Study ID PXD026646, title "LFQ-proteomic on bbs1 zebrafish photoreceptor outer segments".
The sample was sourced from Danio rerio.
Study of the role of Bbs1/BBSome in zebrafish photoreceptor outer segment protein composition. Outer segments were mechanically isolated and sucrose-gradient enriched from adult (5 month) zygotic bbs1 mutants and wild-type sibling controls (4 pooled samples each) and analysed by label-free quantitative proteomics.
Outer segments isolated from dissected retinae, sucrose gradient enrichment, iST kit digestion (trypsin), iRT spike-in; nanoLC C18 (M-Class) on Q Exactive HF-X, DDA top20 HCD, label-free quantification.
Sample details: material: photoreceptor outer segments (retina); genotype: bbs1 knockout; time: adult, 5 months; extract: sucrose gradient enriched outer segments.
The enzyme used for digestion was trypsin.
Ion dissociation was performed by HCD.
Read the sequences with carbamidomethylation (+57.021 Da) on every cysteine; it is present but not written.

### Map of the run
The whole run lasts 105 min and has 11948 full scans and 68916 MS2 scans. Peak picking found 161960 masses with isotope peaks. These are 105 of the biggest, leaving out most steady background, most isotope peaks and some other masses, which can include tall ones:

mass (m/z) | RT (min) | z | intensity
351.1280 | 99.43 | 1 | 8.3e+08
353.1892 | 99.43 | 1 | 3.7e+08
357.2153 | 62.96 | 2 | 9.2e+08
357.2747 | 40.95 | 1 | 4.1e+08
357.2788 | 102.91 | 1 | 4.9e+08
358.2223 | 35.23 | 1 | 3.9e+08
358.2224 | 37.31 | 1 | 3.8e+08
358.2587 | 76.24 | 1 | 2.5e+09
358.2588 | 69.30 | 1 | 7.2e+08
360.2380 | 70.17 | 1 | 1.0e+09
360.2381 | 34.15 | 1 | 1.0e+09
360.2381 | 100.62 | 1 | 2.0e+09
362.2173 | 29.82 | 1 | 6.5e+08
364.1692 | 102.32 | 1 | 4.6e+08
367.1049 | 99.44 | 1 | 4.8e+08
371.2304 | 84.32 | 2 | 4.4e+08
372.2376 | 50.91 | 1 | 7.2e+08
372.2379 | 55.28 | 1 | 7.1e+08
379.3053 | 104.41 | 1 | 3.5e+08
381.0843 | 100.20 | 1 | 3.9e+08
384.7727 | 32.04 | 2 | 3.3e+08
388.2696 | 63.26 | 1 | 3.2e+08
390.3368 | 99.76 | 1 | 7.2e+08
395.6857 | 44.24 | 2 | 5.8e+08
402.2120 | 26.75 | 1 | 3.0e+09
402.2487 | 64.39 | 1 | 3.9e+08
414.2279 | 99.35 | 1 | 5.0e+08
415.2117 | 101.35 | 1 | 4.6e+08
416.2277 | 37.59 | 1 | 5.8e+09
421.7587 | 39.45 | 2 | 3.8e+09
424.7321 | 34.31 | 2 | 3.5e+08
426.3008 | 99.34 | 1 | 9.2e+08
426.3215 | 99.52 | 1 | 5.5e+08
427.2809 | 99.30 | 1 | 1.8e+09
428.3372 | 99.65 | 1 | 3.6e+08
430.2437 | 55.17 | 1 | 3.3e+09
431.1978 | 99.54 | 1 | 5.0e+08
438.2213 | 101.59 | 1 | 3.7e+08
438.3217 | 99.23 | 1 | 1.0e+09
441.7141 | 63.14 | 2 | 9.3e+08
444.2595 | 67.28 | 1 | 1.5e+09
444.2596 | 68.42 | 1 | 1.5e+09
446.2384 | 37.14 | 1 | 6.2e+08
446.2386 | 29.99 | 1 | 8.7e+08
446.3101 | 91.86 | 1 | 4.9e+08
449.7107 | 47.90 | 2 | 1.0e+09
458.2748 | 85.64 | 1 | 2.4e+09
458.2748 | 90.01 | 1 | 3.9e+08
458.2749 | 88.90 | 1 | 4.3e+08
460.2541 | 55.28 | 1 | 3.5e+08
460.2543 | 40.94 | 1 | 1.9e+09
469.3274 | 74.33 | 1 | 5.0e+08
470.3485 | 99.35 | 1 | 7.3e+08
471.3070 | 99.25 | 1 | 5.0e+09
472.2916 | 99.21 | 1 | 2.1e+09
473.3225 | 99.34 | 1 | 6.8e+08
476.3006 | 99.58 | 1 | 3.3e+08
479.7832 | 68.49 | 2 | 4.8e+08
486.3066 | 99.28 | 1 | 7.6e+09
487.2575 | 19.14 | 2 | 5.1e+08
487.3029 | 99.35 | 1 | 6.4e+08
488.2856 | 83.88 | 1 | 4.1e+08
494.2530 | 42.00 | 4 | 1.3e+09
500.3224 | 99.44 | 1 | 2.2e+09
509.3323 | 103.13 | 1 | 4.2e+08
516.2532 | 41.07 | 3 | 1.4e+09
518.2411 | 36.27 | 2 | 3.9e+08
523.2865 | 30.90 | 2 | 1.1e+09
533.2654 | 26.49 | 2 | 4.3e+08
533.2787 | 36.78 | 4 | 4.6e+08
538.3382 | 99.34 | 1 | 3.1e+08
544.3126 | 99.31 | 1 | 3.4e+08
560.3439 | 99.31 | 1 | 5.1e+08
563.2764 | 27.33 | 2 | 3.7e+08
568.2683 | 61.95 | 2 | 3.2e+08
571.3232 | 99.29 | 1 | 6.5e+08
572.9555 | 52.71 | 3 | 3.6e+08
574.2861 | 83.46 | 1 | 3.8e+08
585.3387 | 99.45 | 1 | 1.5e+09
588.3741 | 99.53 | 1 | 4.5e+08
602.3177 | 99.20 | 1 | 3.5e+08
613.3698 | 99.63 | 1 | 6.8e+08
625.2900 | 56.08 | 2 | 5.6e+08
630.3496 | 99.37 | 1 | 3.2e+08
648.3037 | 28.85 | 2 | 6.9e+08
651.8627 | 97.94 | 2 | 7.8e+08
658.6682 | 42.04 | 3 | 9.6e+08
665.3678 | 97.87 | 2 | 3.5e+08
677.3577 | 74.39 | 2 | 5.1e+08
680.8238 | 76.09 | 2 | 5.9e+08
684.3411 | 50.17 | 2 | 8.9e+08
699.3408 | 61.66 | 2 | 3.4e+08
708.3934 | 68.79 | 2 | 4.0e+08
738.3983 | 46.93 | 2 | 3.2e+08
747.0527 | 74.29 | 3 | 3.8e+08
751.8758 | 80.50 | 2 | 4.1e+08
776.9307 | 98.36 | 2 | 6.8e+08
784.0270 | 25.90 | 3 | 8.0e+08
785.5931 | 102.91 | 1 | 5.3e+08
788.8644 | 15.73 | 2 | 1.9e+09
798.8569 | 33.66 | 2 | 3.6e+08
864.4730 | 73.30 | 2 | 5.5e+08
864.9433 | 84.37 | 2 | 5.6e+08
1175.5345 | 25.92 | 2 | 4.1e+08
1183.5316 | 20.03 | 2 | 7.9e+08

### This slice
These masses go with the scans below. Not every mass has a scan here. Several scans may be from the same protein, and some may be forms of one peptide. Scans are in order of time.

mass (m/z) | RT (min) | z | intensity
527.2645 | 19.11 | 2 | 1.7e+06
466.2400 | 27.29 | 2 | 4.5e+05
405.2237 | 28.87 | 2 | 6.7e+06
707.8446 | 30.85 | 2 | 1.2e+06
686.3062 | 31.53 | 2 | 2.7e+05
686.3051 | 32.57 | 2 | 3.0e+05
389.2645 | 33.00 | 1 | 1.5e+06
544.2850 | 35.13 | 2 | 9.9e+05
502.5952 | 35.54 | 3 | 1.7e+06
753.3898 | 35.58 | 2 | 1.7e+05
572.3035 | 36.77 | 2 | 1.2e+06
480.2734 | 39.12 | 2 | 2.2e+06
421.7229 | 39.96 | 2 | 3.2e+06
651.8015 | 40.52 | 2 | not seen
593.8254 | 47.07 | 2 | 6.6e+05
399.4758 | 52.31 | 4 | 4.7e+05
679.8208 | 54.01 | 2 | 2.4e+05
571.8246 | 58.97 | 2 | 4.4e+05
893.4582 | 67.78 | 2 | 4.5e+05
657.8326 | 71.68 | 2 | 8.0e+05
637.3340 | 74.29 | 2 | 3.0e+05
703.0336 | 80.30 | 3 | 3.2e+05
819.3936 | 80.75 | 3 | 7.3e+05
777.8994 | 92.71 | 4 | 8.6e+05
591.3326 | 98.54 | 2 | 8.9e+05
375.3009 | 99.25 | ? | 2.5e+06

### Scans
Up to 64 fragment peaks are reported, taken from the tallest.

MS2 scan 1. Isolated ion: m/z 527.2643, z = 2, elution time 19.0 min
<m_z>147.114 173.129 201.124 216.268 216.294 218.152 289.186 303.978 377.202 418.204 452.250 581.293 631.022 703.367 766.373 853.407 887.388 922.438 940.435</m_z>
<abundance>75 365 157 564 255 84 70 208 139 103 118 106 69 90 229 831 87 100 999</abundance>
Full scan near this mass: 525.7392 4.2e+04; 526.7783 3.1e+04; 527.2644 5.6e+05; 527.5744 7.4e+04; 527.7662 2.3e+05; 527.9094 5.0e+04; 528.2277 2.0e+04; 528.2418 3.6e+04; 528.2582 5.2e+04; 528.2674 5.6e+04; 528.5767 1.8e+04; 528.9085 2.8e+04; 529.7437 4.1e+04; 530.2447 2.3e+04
Rank 1: ISSGQEYAAK
Match confidence: very strong
Close rivals: none
Fragment matches: 147.114 -> y1; 173.129 -> a2; 201.124 -> b2; 218.152 -> y2; 289.186 -> y3; 418.204 -> y8-H2O^2; 452.250 -> y4; 581.293 -> y5; 766.373 -> y7; 853.407 -> y8; 922.438 -> y9-H2O; 940.435 -> y9

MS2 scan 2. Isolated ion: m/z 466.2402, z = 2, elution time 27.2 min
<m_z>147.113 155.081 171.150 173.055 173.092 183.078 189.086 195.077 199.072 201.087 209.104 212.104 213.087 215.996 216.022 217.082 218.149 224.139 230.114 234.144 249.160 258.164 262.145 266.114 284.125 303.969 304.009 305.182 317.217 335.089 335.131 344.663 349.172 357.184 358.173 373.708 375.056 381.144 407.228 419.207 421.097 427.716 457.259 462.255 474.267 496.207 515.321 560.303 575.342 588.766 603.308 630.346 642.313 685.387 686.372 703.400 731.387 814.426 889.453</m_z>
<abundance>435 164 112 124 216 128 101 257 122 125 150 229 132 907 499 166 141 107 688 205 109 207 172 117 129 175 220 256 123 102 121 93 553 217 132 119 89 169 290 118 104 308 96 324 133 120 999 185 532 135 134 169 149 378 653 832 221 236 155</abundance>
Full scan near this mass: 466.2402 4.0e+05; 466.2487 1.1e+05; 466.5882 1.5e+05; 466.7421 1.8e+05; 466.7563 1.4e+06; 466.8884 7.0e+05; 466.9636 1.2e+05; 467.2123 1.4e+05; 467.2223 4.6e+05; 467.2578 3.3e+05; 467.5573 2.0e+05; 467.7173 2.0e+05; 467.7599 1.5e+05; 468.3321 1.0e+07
Rank 1: EATDPLASK
Match confidence: very strong
Close rivals: none
Fragment matches: 147.113 -> y1; 173.092 -> a2; 183.078 -> b2-H2O; 201.087 -> b2; 234.144 -> y2; 249.160 -> y5-H2O^2; 258.164 -> y5^2; 284.125 -> b3-H2O; 305.182 -> y3; 496.207 -> b5-H2O; 515.321 -> y5; 630.346 -> y6; 731.387 -> y7

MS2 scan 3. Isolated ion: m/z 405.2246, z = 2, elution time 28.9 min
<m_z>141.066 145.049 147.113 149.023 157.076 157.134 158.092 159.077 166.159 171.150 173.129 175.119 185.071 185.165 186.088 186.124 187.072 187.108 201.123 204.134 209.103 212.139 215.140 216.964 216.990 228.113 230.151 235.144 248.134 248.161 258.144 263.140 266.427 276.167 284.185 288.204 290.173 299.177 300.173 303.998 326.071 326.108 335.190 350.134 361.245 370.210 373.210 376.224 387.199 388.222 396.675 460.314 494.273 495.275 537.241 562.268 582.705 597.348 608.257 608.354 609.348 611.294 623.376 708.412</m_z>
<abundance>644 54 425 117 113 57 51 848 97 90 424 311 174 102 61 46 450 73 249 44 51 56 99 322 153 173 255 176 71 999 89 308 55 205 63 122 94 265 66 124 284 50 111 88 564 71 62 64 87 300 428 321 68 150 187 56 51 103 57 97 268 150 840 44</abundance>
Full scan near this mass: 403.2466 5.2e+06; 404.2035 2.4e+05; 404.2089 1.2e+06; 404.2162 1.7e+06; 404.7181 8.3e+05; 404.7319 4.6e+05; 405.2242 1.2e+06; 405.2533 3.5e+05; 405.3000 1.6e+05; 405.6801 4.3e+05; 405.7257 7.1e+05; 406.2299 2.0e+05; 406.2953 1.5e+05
Rank 1: GEYVITK
Match confidence: very strong
Close rivals: none
Fragment matches: 147.113 -> y1; 159.077 -> a2; 187.072 -> b2; 230.151 -> y2-H2O; 248.161 -> y2; 350.134 -> b3; 361.245 -> y3; 376.224 -> int(YVI); 460.314 -> y4; 623.376 -> y5

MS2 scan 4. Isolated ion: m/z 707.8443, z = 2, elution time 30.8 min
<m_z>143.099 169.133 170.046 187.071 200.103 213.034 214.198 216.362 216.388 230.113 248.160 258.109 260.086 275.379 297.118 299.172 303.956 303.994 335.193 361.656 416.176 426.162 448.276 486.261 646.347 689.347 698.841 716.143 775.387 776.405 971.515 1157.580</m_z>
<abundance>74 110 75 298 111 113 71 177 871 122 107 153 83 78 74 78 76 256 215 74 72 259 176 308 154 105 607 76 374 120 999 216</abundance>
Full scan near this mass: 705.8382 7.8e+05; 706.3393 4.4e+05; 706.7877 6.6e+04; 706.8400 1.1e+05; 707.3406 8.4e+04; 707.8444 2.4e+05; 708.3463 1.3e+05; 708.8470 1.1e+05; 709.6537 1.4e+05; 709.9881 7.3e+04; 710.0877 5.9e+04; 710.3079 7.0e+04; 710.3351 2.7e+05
Rank 1: QEGEPVEETAVAR
Match confidence: strong
Close rivals: none
Fragment matches: 187.071 -> int(EG); 230.113 -> a2; 258.109 -> b2; 297.118 -> b3-H2O; 426.162 -> b4-H2O; 486.261 -> y9^2; 646.347 -> y6; 698.841 -> parent-H2O^2; 775.387 -> y7; 971.515 -> y9; 1157.580 -> y11

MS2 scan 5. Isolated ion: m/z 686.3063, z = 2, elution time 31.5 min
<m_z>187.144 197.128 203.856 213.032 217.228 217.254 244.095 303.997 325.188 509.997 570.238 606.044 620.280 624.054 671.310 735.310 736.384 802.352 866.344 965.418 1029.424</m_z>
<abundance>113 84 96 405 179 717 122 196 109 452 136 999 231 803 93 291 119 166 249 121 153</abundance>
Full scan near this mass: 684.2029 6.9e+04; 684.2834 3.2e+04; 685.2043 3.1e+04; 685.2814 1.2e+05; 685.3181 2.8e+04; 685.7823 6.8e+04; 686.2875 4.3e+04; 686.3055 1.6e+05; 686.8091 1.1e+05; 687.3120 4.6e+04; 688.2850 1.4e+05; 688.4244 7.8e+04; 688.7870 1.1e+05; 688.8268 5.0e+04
Rank 1: LTQYMDGSGM[Oxidation]PR
Match confidence: strong
Close rivals: none
Fragment matches: 187.144 -> a2; 197.128 -> b2-H2O; 325.188 -> b3-H2O; 570.238 -> y10-H2O^2; 620.280 -> y6; 671.310 -> y7-CH4SO; 735.310 -> y7; 802.352 -> y8-CH4SO; 866.344 -> y8; 965.418 -> y9-CH4SO; 1029.424 -> y9

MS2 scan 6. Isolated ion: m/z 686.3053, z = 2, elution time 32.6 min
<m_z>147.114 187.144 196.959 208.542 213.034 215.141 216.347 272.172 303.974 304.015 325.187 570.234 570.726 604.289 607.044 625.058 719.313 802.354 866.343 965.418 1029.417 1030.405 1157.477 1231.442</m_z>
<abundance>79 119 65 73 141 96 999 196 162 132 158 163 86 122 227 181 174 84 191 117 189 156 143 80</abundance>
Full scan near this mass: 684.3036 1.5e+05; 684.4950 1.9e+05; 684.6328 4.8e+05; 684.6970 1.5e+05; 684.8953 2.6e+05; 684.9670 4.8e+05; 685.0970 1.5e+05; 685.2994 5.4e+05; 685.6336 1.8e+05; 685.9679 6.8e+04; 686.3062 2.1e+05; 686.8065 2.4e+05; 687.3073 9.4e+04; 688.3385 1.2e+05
Rank 1: LTQYM[Oxidation]DGSGMPR
Match confidence: very strong
Close rivals: none
Fragment matches: 187.144 -> a2; 215.141 -> b2; 272.172 -> y2; 325.187 -> b3-H2O; 570.234 -> y10-H2O^2; 570.726 -> y10-NH3^2; 604.289 -> y6; 719.313 -> y7; 802.354 -> y8-CH4SO; 866.343 -> y8; 965.418 -> y9-CH4SO; 1029.417 -> y9; 1157.477 -> y10

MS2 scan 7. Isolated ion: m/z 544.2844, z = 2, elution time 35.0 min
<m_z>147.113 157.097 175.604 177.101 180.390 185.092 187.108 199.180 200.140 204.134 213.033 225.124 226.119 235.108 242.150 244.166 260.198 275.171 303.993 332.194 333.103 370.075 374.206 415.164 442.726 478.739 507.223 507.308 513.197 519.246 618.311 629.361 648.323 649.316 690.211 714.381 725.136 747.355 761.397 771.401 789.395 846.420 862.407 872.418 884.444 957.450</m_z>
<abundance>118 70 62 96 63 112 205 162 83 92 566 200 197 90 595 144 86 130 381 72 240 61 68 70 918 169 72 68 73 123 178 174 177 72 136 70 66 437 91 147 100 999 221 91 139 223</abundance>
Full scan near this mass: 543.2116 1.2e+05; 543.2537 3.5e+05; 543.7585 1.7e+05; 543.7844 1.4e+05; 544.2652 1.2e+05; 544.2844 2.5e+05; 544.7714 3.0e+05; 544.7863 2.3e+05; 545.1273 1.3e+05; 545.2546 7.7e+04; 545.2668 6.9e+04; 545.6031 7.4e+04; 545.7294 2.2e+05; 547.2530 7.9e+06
Rank 1: LQVEVDEAGK
Match confidence: very strong
Close rivals: none
Fragment matches: 147.113 -> y1; 187.108 -> y2-NH3; 204.134 -> y2; 225.124 -> b2-NH3; 242.150 -> b2; 275.171 -> y3; 478.739 -> y9-H2O^2; 519.246 -> y5; 618.311 -> y6; 747.355 -> y7; 846.420 -> y8; 884.444 -> b8; 957.450 -> y9-NH3

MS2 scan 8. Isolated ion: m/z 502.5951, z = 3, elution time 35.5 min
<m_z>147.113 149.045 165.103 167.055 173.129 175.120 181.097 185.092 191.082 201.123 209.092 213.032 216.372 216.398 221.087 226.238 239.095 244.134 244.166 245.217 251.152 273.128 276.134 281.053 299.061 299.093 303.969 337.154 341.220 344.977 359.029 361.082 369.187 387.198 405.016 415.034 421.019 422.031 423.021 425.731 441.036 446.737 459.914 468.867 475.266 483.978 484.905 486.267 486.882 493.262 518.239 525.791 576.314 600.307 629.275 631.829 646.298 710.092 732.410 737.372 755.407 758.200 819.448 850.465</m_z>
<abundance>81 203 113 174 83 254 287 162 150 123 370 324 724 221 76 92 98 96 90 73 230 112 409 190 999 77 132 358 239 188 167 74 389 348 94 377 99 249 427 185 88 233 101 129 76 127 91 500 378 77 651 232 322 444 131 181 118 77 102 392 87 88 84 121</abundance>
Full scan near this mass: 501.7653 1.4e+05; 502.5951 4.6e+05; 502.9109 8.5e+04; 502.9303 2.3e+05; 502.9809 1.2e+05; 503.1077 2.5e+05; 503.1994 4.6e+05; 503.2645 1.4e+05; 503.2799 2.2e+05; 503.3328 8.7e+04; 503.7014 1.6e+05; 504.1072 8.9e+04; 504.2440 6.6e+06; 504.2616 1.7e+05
Rank 1: EPQTTVIHNPVDR
Match confidence: very strong
Close rivals: none
Fragment matches: 175.120 -> y1; 209.092 -> b2-H2O; 337.154 -> b3-H2O; 369.187 -> y6^2; 425.731 -> y7^2; 475.266 -> y8^2; 486.267 -> y4; 525.791 -> y9^2; 576.314 -> y10^2; 600.307 -> y5; 631.829 -> y11-NH3^2; 737.372 -> y6; 850.465 -> y7

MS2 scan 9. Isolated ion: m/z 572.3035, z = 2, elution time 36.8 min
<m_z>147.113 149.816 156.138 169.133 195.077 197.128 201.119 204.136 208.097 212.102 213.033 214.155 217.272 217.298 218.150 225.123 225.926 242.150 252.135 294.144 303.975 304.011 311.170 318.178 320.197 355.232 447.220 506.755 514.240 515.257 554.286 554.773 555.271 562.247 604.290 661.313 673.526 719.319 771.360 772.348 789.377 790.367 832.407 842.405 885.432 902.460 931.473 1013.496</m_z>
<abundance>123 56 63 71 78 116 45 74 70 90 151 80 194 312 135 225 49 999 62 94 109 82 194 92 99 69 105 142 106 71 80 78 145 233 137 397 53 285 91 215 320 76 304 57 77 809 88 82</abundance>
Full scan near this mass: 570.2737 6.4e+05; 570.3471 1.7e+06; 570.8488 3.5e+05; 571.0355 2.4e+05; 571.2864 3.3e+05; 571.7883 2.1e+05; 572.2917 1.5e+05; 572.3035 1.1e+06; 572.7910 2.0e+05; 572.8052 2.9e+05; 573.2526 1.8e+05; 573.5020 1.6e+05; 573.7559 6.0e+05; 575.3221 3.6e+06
Rank 1: LQIQVDENGK
Match confidence: very strong
Close rivals: none
Fragment matches: 147.113 -> y1; 204.136 -> y2; 214.155 -> a2; 225.123 -> b2-NH3; 242.150 -> b2; 318.178 -> y3; 355.232 -> b3; 447.220 -> y4; 506.755 -> y9-H2O^2; 562.247 -> y5; 661.313 -> y6; 771.360 -> y7-H2O; 772.348 -> y7-NH3; 789.377 -> y7; 885.432 -> y8-NH3; 902.460 -> y8; 1013.496 -> y9-NH3

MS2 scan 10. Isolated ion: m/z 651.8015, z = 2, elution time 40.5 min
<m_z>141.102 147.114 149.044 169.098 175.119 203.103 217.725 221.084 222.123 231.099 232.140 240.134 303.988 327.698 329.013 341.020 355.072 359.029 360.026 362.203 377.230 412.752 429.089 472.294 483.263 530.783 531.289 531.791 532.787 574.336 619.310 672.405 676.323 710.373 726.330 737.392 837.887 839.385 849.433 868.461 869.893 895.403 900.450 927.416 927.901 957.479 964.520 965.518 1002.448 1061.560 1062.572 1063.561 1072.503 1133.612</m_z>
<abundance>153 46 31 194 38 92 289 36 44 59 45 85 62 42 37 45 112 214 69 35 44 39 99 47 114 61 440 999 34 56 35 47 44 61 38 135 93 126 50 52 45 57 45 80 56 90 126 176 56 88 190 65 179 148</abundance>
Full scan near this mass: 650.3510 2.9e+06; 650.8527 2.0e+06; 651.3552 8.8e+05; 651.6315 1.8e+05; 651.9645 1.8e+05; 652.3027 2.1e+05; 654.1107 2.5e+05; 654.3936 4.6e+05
Rank 1: TEDGYYQITGR
Match confidence: strong
Close rivals: none
Fragment matches: 175.119 -> y1; 203.103 -> a2; 231.099 -> b2; 232.140 -> y2; 574.336 -> y5; 737.392 -> y6; 900.450 -> y7; 957.479 -> y8; 1072.503 -> y9
Likely interfering peptide: ISVYYNEATGGK (2+, m/z 651.32): 147.114 -> y1; 362.203 -> y4; 676.323 -> y7; 839.385 -> y8; 1002.448 -> y9

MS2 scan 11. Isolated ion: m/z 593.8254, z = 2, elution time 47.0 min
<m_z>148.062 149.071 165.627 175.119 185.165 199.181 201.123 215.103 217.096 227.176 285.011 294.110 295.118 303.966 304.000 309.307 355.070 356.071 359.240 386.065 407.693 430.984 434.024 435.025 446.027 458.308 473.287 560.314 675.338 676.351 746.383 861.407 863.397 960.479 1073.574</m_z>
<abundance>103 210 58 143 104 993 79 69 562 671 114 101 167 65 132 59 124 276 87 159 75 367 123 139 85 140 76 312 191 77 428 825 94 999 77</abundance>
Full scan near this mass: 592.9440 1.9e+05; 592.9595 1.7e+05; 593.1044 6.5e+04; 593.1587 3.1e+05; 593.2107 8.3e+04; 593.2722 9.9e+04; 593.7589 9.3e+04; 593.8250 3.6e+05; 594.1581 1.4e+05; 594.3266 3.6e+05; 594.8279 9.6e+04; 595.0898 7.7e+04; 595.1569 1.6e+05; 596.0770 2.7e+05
Rank 1: ILVDADSGLQR
Match confidence: very strong
Close rivals: none
Fragment matches: 175.119 -> y1; 199.181 -> a2; 215.103 -> int(VD); 227.176 -> b2; 473.287 -> y4; 560.314 -> y5; 675.338 -> y6; 746.383 -> y7; 861.407 -> y8; 960.479 -> y9; 1073.574 -> y10

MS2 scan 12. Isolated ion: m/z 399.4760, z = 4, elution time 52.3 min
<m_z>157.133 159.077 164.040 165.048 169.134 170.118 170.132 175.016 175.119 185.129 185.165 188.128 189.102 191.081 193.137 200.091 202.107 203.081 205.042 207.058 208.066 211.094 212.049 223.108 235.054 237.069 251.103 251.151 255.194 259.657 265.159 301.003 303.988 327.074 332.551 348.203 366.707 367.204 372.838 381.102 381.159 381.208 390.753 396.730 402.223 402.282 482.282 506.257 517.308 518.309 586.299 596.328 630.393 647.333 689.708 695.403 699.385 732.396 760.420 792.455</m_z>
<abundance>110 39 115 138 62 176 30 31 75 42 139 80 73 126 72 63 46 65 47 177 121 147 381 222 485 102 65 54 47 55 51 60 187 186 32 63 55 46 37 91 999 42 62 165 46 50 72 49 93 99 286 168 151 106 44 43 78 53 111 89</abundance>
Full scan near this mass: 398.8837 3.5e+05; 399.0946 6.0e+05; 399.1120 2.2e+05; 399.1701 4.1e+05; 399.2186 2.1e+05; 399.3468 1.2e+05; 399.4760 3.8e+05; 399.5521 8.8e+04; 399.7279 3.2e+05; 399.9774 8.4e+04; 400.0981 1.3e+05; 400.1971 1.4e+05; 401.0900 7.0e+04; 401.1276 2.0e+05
Rank 1: PIHLGVDAPVNGHIR
Match confidence: strong
Close rivals: none
Fragment matches: 175.119 -> y1; 259.657 -> b5^2; 348.203 -> b3; 366.707 -> b7^2; 396.730 -> y7^2; 402.223 -> b8^2; 482.282 -> y4; 518.309 -> b5; 596.328 -> y5; 695.403 -> y6; 732.396 -> b7; 792.455 -> y7

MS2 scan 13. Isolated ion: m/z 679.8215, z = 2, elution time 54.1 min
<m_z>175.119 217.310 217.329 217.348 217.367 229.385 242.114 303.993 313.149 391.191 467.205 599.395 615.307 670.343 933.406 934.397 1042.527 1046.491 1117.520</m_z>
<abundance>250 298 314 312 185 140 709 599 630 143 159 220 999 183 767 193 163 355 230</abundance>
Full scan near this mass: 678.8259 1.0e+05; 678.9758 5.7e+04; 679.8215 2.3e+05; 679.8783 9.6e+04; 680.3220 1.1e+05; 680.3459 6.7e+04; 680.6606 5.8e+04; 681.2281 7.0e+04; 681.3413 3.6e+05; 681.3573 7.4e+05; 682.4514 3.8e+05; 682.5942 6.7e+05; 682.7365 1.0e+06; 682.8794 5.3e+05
Rank 1: [Acetyl]-AQALSEEEFHR
Match confidence: strong
Close rivals: none
Fragment matches: 175.119 -> y1; 242.114 -> b2; 313.149 -> b3; 467.205 -> y7^2; 933.406 -> y7; 1046.491 -> y8; 1117.520 -> y9

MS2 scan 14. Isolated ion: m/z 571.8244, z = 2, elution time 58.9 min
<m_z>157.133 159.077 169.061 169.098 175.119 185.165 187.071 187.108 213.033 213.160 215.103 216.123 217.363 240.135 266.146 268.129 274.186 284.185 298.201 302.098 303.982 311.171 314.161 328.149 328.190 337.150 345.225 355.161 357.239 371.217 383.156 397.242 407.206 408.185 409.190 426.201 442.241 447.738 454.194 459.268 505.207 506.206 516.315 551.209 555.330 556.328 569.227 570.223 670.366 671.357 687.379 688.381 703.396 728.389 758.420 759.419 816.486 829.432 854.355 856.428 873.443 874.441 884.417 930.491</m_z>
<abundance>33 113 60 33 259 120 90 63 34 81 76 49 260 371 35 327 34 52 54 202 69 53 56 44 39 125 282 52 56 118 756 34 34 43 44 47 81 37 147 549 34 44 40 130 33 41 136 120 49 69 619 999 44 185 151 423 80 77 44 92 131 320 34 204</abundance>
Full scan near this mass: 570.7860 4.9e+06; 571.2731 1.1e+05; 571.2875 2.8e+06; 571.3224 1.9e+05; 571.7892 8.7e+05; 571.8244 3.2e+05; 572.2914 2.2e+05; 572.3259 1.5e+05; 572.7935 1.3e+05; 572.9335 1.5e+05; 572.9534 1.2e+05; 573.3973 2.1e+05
Rank 1: VLTTPDLEVR
Match confidence: strong
Close rivals: none
Fragment matches: 175.119 -> y1; 185.165 -> a2; 213.160 -> b2; 274.186 -> y2; 397.242 -> b4-H2O; 516.315 -> y4; 728.389 -> y6; 829.432 -> y7; 930.491 -> y8

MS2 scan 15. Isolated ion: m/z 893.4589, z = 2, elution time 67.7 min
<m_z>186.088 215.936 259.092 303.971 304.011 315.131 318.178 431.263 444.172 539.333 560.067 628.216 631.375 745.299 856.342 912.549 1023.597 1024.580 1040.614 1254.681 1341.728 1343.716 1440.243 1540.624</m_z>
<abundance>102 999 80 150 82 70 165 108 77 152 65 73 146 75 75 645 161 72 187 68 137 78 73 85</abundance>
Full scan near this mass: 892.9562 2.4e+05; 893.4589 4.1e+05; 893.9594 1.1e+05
Rank 1: ANEESDVQPAISLIGNK selected as M+1
Match confidence: very strong
Close rivals: none
Fragment matches: 186.088 -> b2; 259.092 -> int(EE); 315.131 -> b3; 318.178 -> y3; 431.263 -> y4; 444.172 -> b4; 628.216 -> b6-H2O; 631.375 -> y6; 745.299 -> b7; 856.342 -> b8-NH3; 912.549 -> y9; 1023.597 -> y10-NH3; 1040.614 -> y10; 1254.681 -> y12; 1341.728 -> y13

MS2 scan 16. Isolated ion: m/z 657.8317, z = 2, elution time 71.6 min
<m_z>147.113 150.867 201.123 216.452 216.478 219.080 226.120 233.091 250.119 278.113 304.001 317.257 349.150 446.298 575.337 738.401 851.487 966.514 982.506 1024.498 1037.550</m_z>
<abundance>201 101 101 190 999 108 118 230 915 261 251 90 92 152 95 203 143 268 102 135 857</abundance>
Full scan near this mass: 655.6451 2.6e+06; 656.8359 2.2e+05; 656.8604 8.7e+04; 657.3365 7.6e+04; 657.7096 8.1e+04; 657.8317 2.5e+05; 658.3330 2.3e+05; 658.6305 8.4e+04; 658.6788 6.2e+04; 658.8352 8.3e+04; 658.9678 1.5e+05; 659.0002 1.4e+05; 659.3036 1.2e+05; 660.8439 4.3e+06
Rank 1: NYADLYELSVK
Match confidence: very strong
Close rivals: none
Fragment matches: 147.113 -> y1; 201.123 -> int(LS); 250.119 -> a2; 278.113 -> b2; 349.150 -> b3; 446.298 -> y4; 575.337 -> y5; 738.401 -> y6; 851.487 -> y7; 966.514 -> y8; 1037.550 -> y9

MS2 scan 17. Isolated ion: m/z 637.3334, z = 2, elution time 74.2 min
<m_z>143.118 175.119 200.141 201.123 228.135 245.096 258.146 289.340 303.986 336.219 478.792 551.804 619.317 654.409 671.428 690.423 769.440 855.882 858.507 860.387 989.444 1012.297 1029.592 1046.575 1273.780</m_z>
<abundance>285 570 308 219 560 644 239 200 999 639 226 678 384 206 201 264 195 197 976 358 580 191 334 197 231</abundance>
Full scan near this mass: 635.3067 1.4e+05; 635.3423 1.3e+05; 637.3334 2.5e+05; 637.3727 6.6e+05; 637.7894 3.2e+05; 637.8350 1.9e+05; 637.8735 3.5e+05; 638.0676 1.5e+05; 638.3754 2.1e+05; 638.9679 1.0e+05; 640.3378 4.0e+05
Rank 1: not identified

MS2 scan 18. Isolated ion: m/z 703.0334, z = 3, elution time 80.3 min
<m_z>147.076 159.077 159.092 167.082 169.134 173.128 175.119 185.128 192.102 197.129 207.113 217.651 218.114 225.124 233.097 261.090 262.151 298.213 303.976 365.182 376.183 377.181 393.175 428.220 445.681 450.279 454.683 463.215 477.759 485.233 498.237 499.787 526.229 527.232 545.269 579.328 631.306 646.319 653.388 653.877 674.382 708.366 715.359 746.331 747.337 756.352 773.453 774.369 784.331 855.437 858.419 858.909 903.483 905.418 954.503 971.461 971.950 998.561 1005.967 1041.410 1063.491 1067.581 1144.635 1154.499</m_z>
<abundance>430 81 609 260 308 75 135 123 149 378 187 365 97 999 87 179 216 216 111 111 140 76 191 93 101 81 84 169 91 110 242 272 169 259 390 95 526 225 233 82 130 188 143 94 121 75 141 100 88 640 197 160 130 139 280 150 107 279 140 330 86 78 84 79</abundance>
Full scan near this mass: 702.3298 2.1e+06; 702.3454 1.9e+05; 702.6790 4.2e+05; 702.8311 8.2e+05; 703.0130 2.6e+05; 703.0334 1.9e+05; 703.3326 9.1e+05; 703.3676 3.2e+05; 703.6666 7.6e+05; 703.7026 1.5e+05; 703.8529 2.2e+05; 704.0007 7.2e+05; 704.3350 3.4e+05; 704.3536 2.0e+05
Rank 1: SHM[Oxidation]DITTPPLPQVSAEVLR
Match confidence: strong
Close rivals: none
Fragment matches: 175.119 -> y1; 499.787 -> y9^2; 579.328 -> y16^3; 653.388 -> y12^2; 674.382 -> y6; 773.453 -> y7; 784.331 -> b7-H2O; 998.561 -> y9
Likely interfering peptide: LALVSDADSVASAMQTPADSR (3+, m/z 702.35): 185.128 -> b2; 262.151 -> y2; 298.213 -> b3; 545.269 -> y5; 646.319 -> y6; 774.369 -> y7; 905.418 -> y8; 1063.491 -> y10

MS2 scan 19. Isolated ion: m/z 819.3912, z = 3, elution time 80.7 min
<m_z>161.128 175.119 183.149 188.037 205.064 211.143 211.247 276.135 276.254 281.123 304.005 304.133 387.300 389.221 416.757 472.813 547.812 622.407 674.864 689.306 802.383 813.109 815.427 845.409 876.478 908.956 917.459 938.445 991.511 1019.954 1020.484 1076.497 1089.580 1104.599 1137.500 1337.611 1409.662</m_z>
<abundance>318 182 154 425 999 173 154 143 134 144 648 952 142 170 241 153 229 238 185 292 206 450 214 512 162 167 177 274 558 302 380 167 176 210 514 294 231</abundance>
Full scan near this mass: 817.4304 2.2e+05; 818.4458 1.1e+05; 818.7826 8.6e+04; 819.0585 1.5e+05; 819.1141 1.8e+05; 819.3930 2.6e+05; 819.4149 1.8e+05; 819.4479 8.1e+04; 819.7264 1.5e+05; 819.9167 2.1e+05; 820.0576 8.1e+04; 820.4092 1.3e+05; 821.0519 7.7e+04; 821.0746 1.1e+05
Rank 1: unidentified

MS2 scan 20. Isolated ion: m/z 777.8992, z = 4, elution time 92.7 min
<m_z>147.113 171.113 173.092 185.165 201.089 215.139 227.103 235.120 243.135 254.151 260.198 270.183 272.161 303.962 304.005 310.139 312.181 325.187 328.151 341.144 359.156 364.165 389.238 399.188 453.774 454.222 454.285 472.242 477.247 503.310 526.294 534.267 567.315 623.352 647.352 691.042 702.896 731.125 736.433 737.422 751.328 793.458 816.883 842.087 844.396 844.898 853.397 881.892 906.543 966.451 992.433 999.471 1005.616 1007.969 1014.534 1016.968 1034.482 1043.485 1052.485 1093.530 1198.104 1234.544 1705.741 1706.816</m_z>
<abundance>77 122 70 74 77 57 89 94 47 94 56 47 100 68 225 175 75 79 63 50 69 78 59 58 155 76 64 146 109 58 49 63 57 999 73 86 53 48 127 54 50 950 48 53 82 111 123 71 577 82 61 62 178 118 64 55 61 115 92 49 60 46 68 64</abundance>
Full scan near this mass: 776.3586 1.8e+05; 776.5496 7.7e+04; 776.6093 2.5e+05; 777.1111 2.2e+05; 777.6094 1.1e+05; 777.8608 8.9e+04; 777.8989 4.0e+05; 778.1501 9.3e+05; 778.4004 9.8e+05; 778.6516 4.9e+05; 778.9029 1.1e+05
Rank 1: LGTAEIEDALDEHPDVPETAVIGIPHEIK
Match confidence: very strong
Close rivals: none
Fragment matches: 147.113 -> y1; 171.113 -> b2; 173.092 -> int(TA); 201.089 -> int(AE); 215.139 -> int(EI-CO); 227.103 -> int(PE); 235.120 -> int(HP); 243.135 -> int(EI); 254.151 -> b3-H2O; 260.198 -> y2; 270.183 -> int(VIG); 272.161 -> b3; 310.139 -> int(PET-H2O); 312.181 -> y5^2; 325.187 -> b4-H2O; 328.151 -> int(PET); 359.156 -> int(GTAE); 389.238 -> y3; 399.188 -> int(PETA); 453.774 -> y8^2; 454.222 -> b5-H2O; 472.242 -> b5; 477.247 -> int(IPHE); 503.310 -> y9^2; 526.294 -> y4; 567.315 -> b6-H2O; 623.352 -> y5; 736.433 -> y6; 793.458 -> y7; 842.087 -> y23^3; 844.396 -> b16-H2O^2; 844.898 -> b16-H2O^2 iso1; 853.397 -> b16^2; 906.543 -> y8; 966.451 -> b18^2; 1005.616 -> y9; 1007.969 -> b19-H2O^2; 1016.968 -> b19^2; 1043.485 -> b20-H2O^2; 1052.485 -> b20^2; 1198.104 -> y22^2

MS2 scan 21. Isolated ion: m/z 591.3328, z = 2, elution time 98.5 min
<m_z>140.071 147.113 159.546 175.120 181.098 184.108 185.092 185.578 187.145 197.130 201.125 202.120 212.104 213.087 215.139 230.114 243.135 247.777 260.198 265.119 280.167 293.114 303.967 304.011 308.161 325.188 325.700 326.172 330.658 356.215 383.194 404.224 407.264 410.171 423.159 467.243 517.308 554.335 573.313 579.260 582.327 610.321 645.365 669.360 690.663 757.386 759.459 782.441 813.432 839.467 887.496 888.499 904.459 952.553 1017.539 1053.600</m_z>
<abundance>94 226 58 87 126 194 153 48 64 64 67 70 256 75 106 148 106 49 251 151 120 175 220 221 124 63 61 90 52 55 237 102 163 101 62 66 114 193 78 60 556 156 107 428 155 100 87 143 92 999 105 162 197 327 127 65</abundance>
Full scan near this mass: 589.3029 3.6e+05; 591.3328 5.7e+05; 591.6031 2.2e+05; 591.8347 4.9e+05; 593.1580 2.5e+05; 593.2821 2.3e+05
Rank 1: QTIGLDFFLK
Match confidence: very strong
Close rivals: none
Fragment matches: 147.113 -> y1; 187.145 -> int(TI-CO); 197.130 -> int(TI-H2O); 202.120 -> a2; 212.104 -> b2-H2O; 213.087 -> b2-NH3; 215.139 -> int(TI); 230.114 -> b2; 260.198 -> y2; 325.188 -> b3-H2O; 326.172 -> b3-NH3; 383.194 -> b4-NH3; 407.264 -> y3; 410.171 -> int(DFF); 554.335 -> y4; 582.327 -> parent-H2O^2; 610.321 -> b6-H2O; 669.360 -> y5; 757.386 -> b7-H2O; 782.441 -> y6; 839.467 -> y7; 904.459 -> b8-H2O; 952.553 -> y8; 1017.539 -> b9-H2O; 1053.600 -> y9
Likely interfering peptide: YEELQITAGR (2+, m/z 590.30): 175.120 -> y1; 293.114 -> b2; 404.224 -> y4; 517.308 -> y5; 645.365 -> y6; 887.496 -> y8

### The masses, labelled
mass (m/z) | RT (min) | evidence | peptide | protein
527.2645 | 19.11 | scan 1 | ISSGQEYAAK | camk2d2
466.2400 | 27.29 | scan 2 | EATDPLASK | copb1
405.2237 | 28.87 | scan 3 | GEYVITK | ndufs7
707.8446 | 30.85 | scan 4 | QEGEPVEETAVAR | iscub
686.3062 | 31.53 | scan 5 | LTQYMDGSGM[Oxidation]PR | camk2d2
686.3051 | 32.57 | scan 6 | LTQYM[Oxidation]DGSGMPR | camk2d2
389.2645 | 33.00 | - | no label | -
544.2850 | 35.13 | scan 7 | LQVEVDEAGK | iscub
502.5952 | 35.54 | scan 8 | EPQTTVIHNPVDR | camk2d2
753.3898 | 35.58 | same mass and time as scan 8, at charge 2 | EPQTTVIHNPVDR | camk2d2
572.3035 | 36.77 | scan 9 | LQIQVDENGK | a variant or close relative of iscub
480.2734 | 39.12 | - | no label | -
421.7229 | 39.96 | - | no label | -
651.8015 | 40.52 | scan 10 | TEDGYYQITGR | acss1
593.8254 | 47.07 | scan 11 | ILVDADSGLQR | fam120c
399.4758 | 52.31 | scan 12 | PIHLGVDAPVNGHIR | copb1
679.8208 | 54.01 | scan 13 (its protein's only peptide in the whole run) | [Acetyl]-AQALSEEEFHR | gripap1 (rests on one peptide)
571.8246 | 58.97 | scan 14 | VLTTPDLEVR | copb1
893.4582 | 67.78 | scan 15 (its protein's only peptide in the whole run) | ANEESDVQPAISLIGNK selected as M+1 | rab28 (rests on one peptide)
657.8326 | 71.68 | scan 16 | NYADLYELSVK | acss1
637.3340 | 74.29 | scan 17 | no label | -
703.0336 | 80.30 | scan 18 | SHM[Oxidation]DITTPPLPQVSAEVLR | fam120c
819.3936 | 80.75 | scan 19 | no label | -
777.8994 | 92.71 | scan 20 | LGTAEIEDALDEHPDVPETAVIGIPHEIK | acss1
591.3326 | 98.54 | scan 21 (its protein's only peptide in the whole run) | QTIGLDFFLK | rab28 (rests on one peptide)
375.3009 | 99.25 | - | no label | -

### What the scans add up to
- Scans 1, 5, 6 and 8: 3 peptides of Calcium/calmodulin-dependent protein kinase type II delta 2 chain (camk2d2, Q6DGS3). These scans cover residues 33-42, 349-361 and 510-521 of its 554 residues.
- Scans 2, 12 and 14: 3 peptides of Coatomer subunit beta (copb1, Q66HV4). These scans cover residues 328-337, 704-712 and 914-928 of its 953 residues.
- Scans 4, 7 and 9: 3 peptides of Iron-sulfur cluster assembly enzyme b (iscub, F1QM53) or of its close relatives.
- Scans 10, 16 and 20: 3 peptides of Acetyl-coenzyme A synthetase (acss1, F1QYS7). These scans cover residues 61-71, 542-552 and 564-592 of its 693 residues.
- Scans 11 and 18: 2 peptides of Constitutive coactivator of PPAR-gamma-like protein 2 (fam120c, E9QJ40). These scans cover residues 60-70 and 524-542 of its 1047 residues.
- Scans 15 and 21: 2 peptides of Ras-related protein Rab-28 (rab28, Q7ZVW0). These scans cover residues 43-52 and 114-130 of its 221 residues.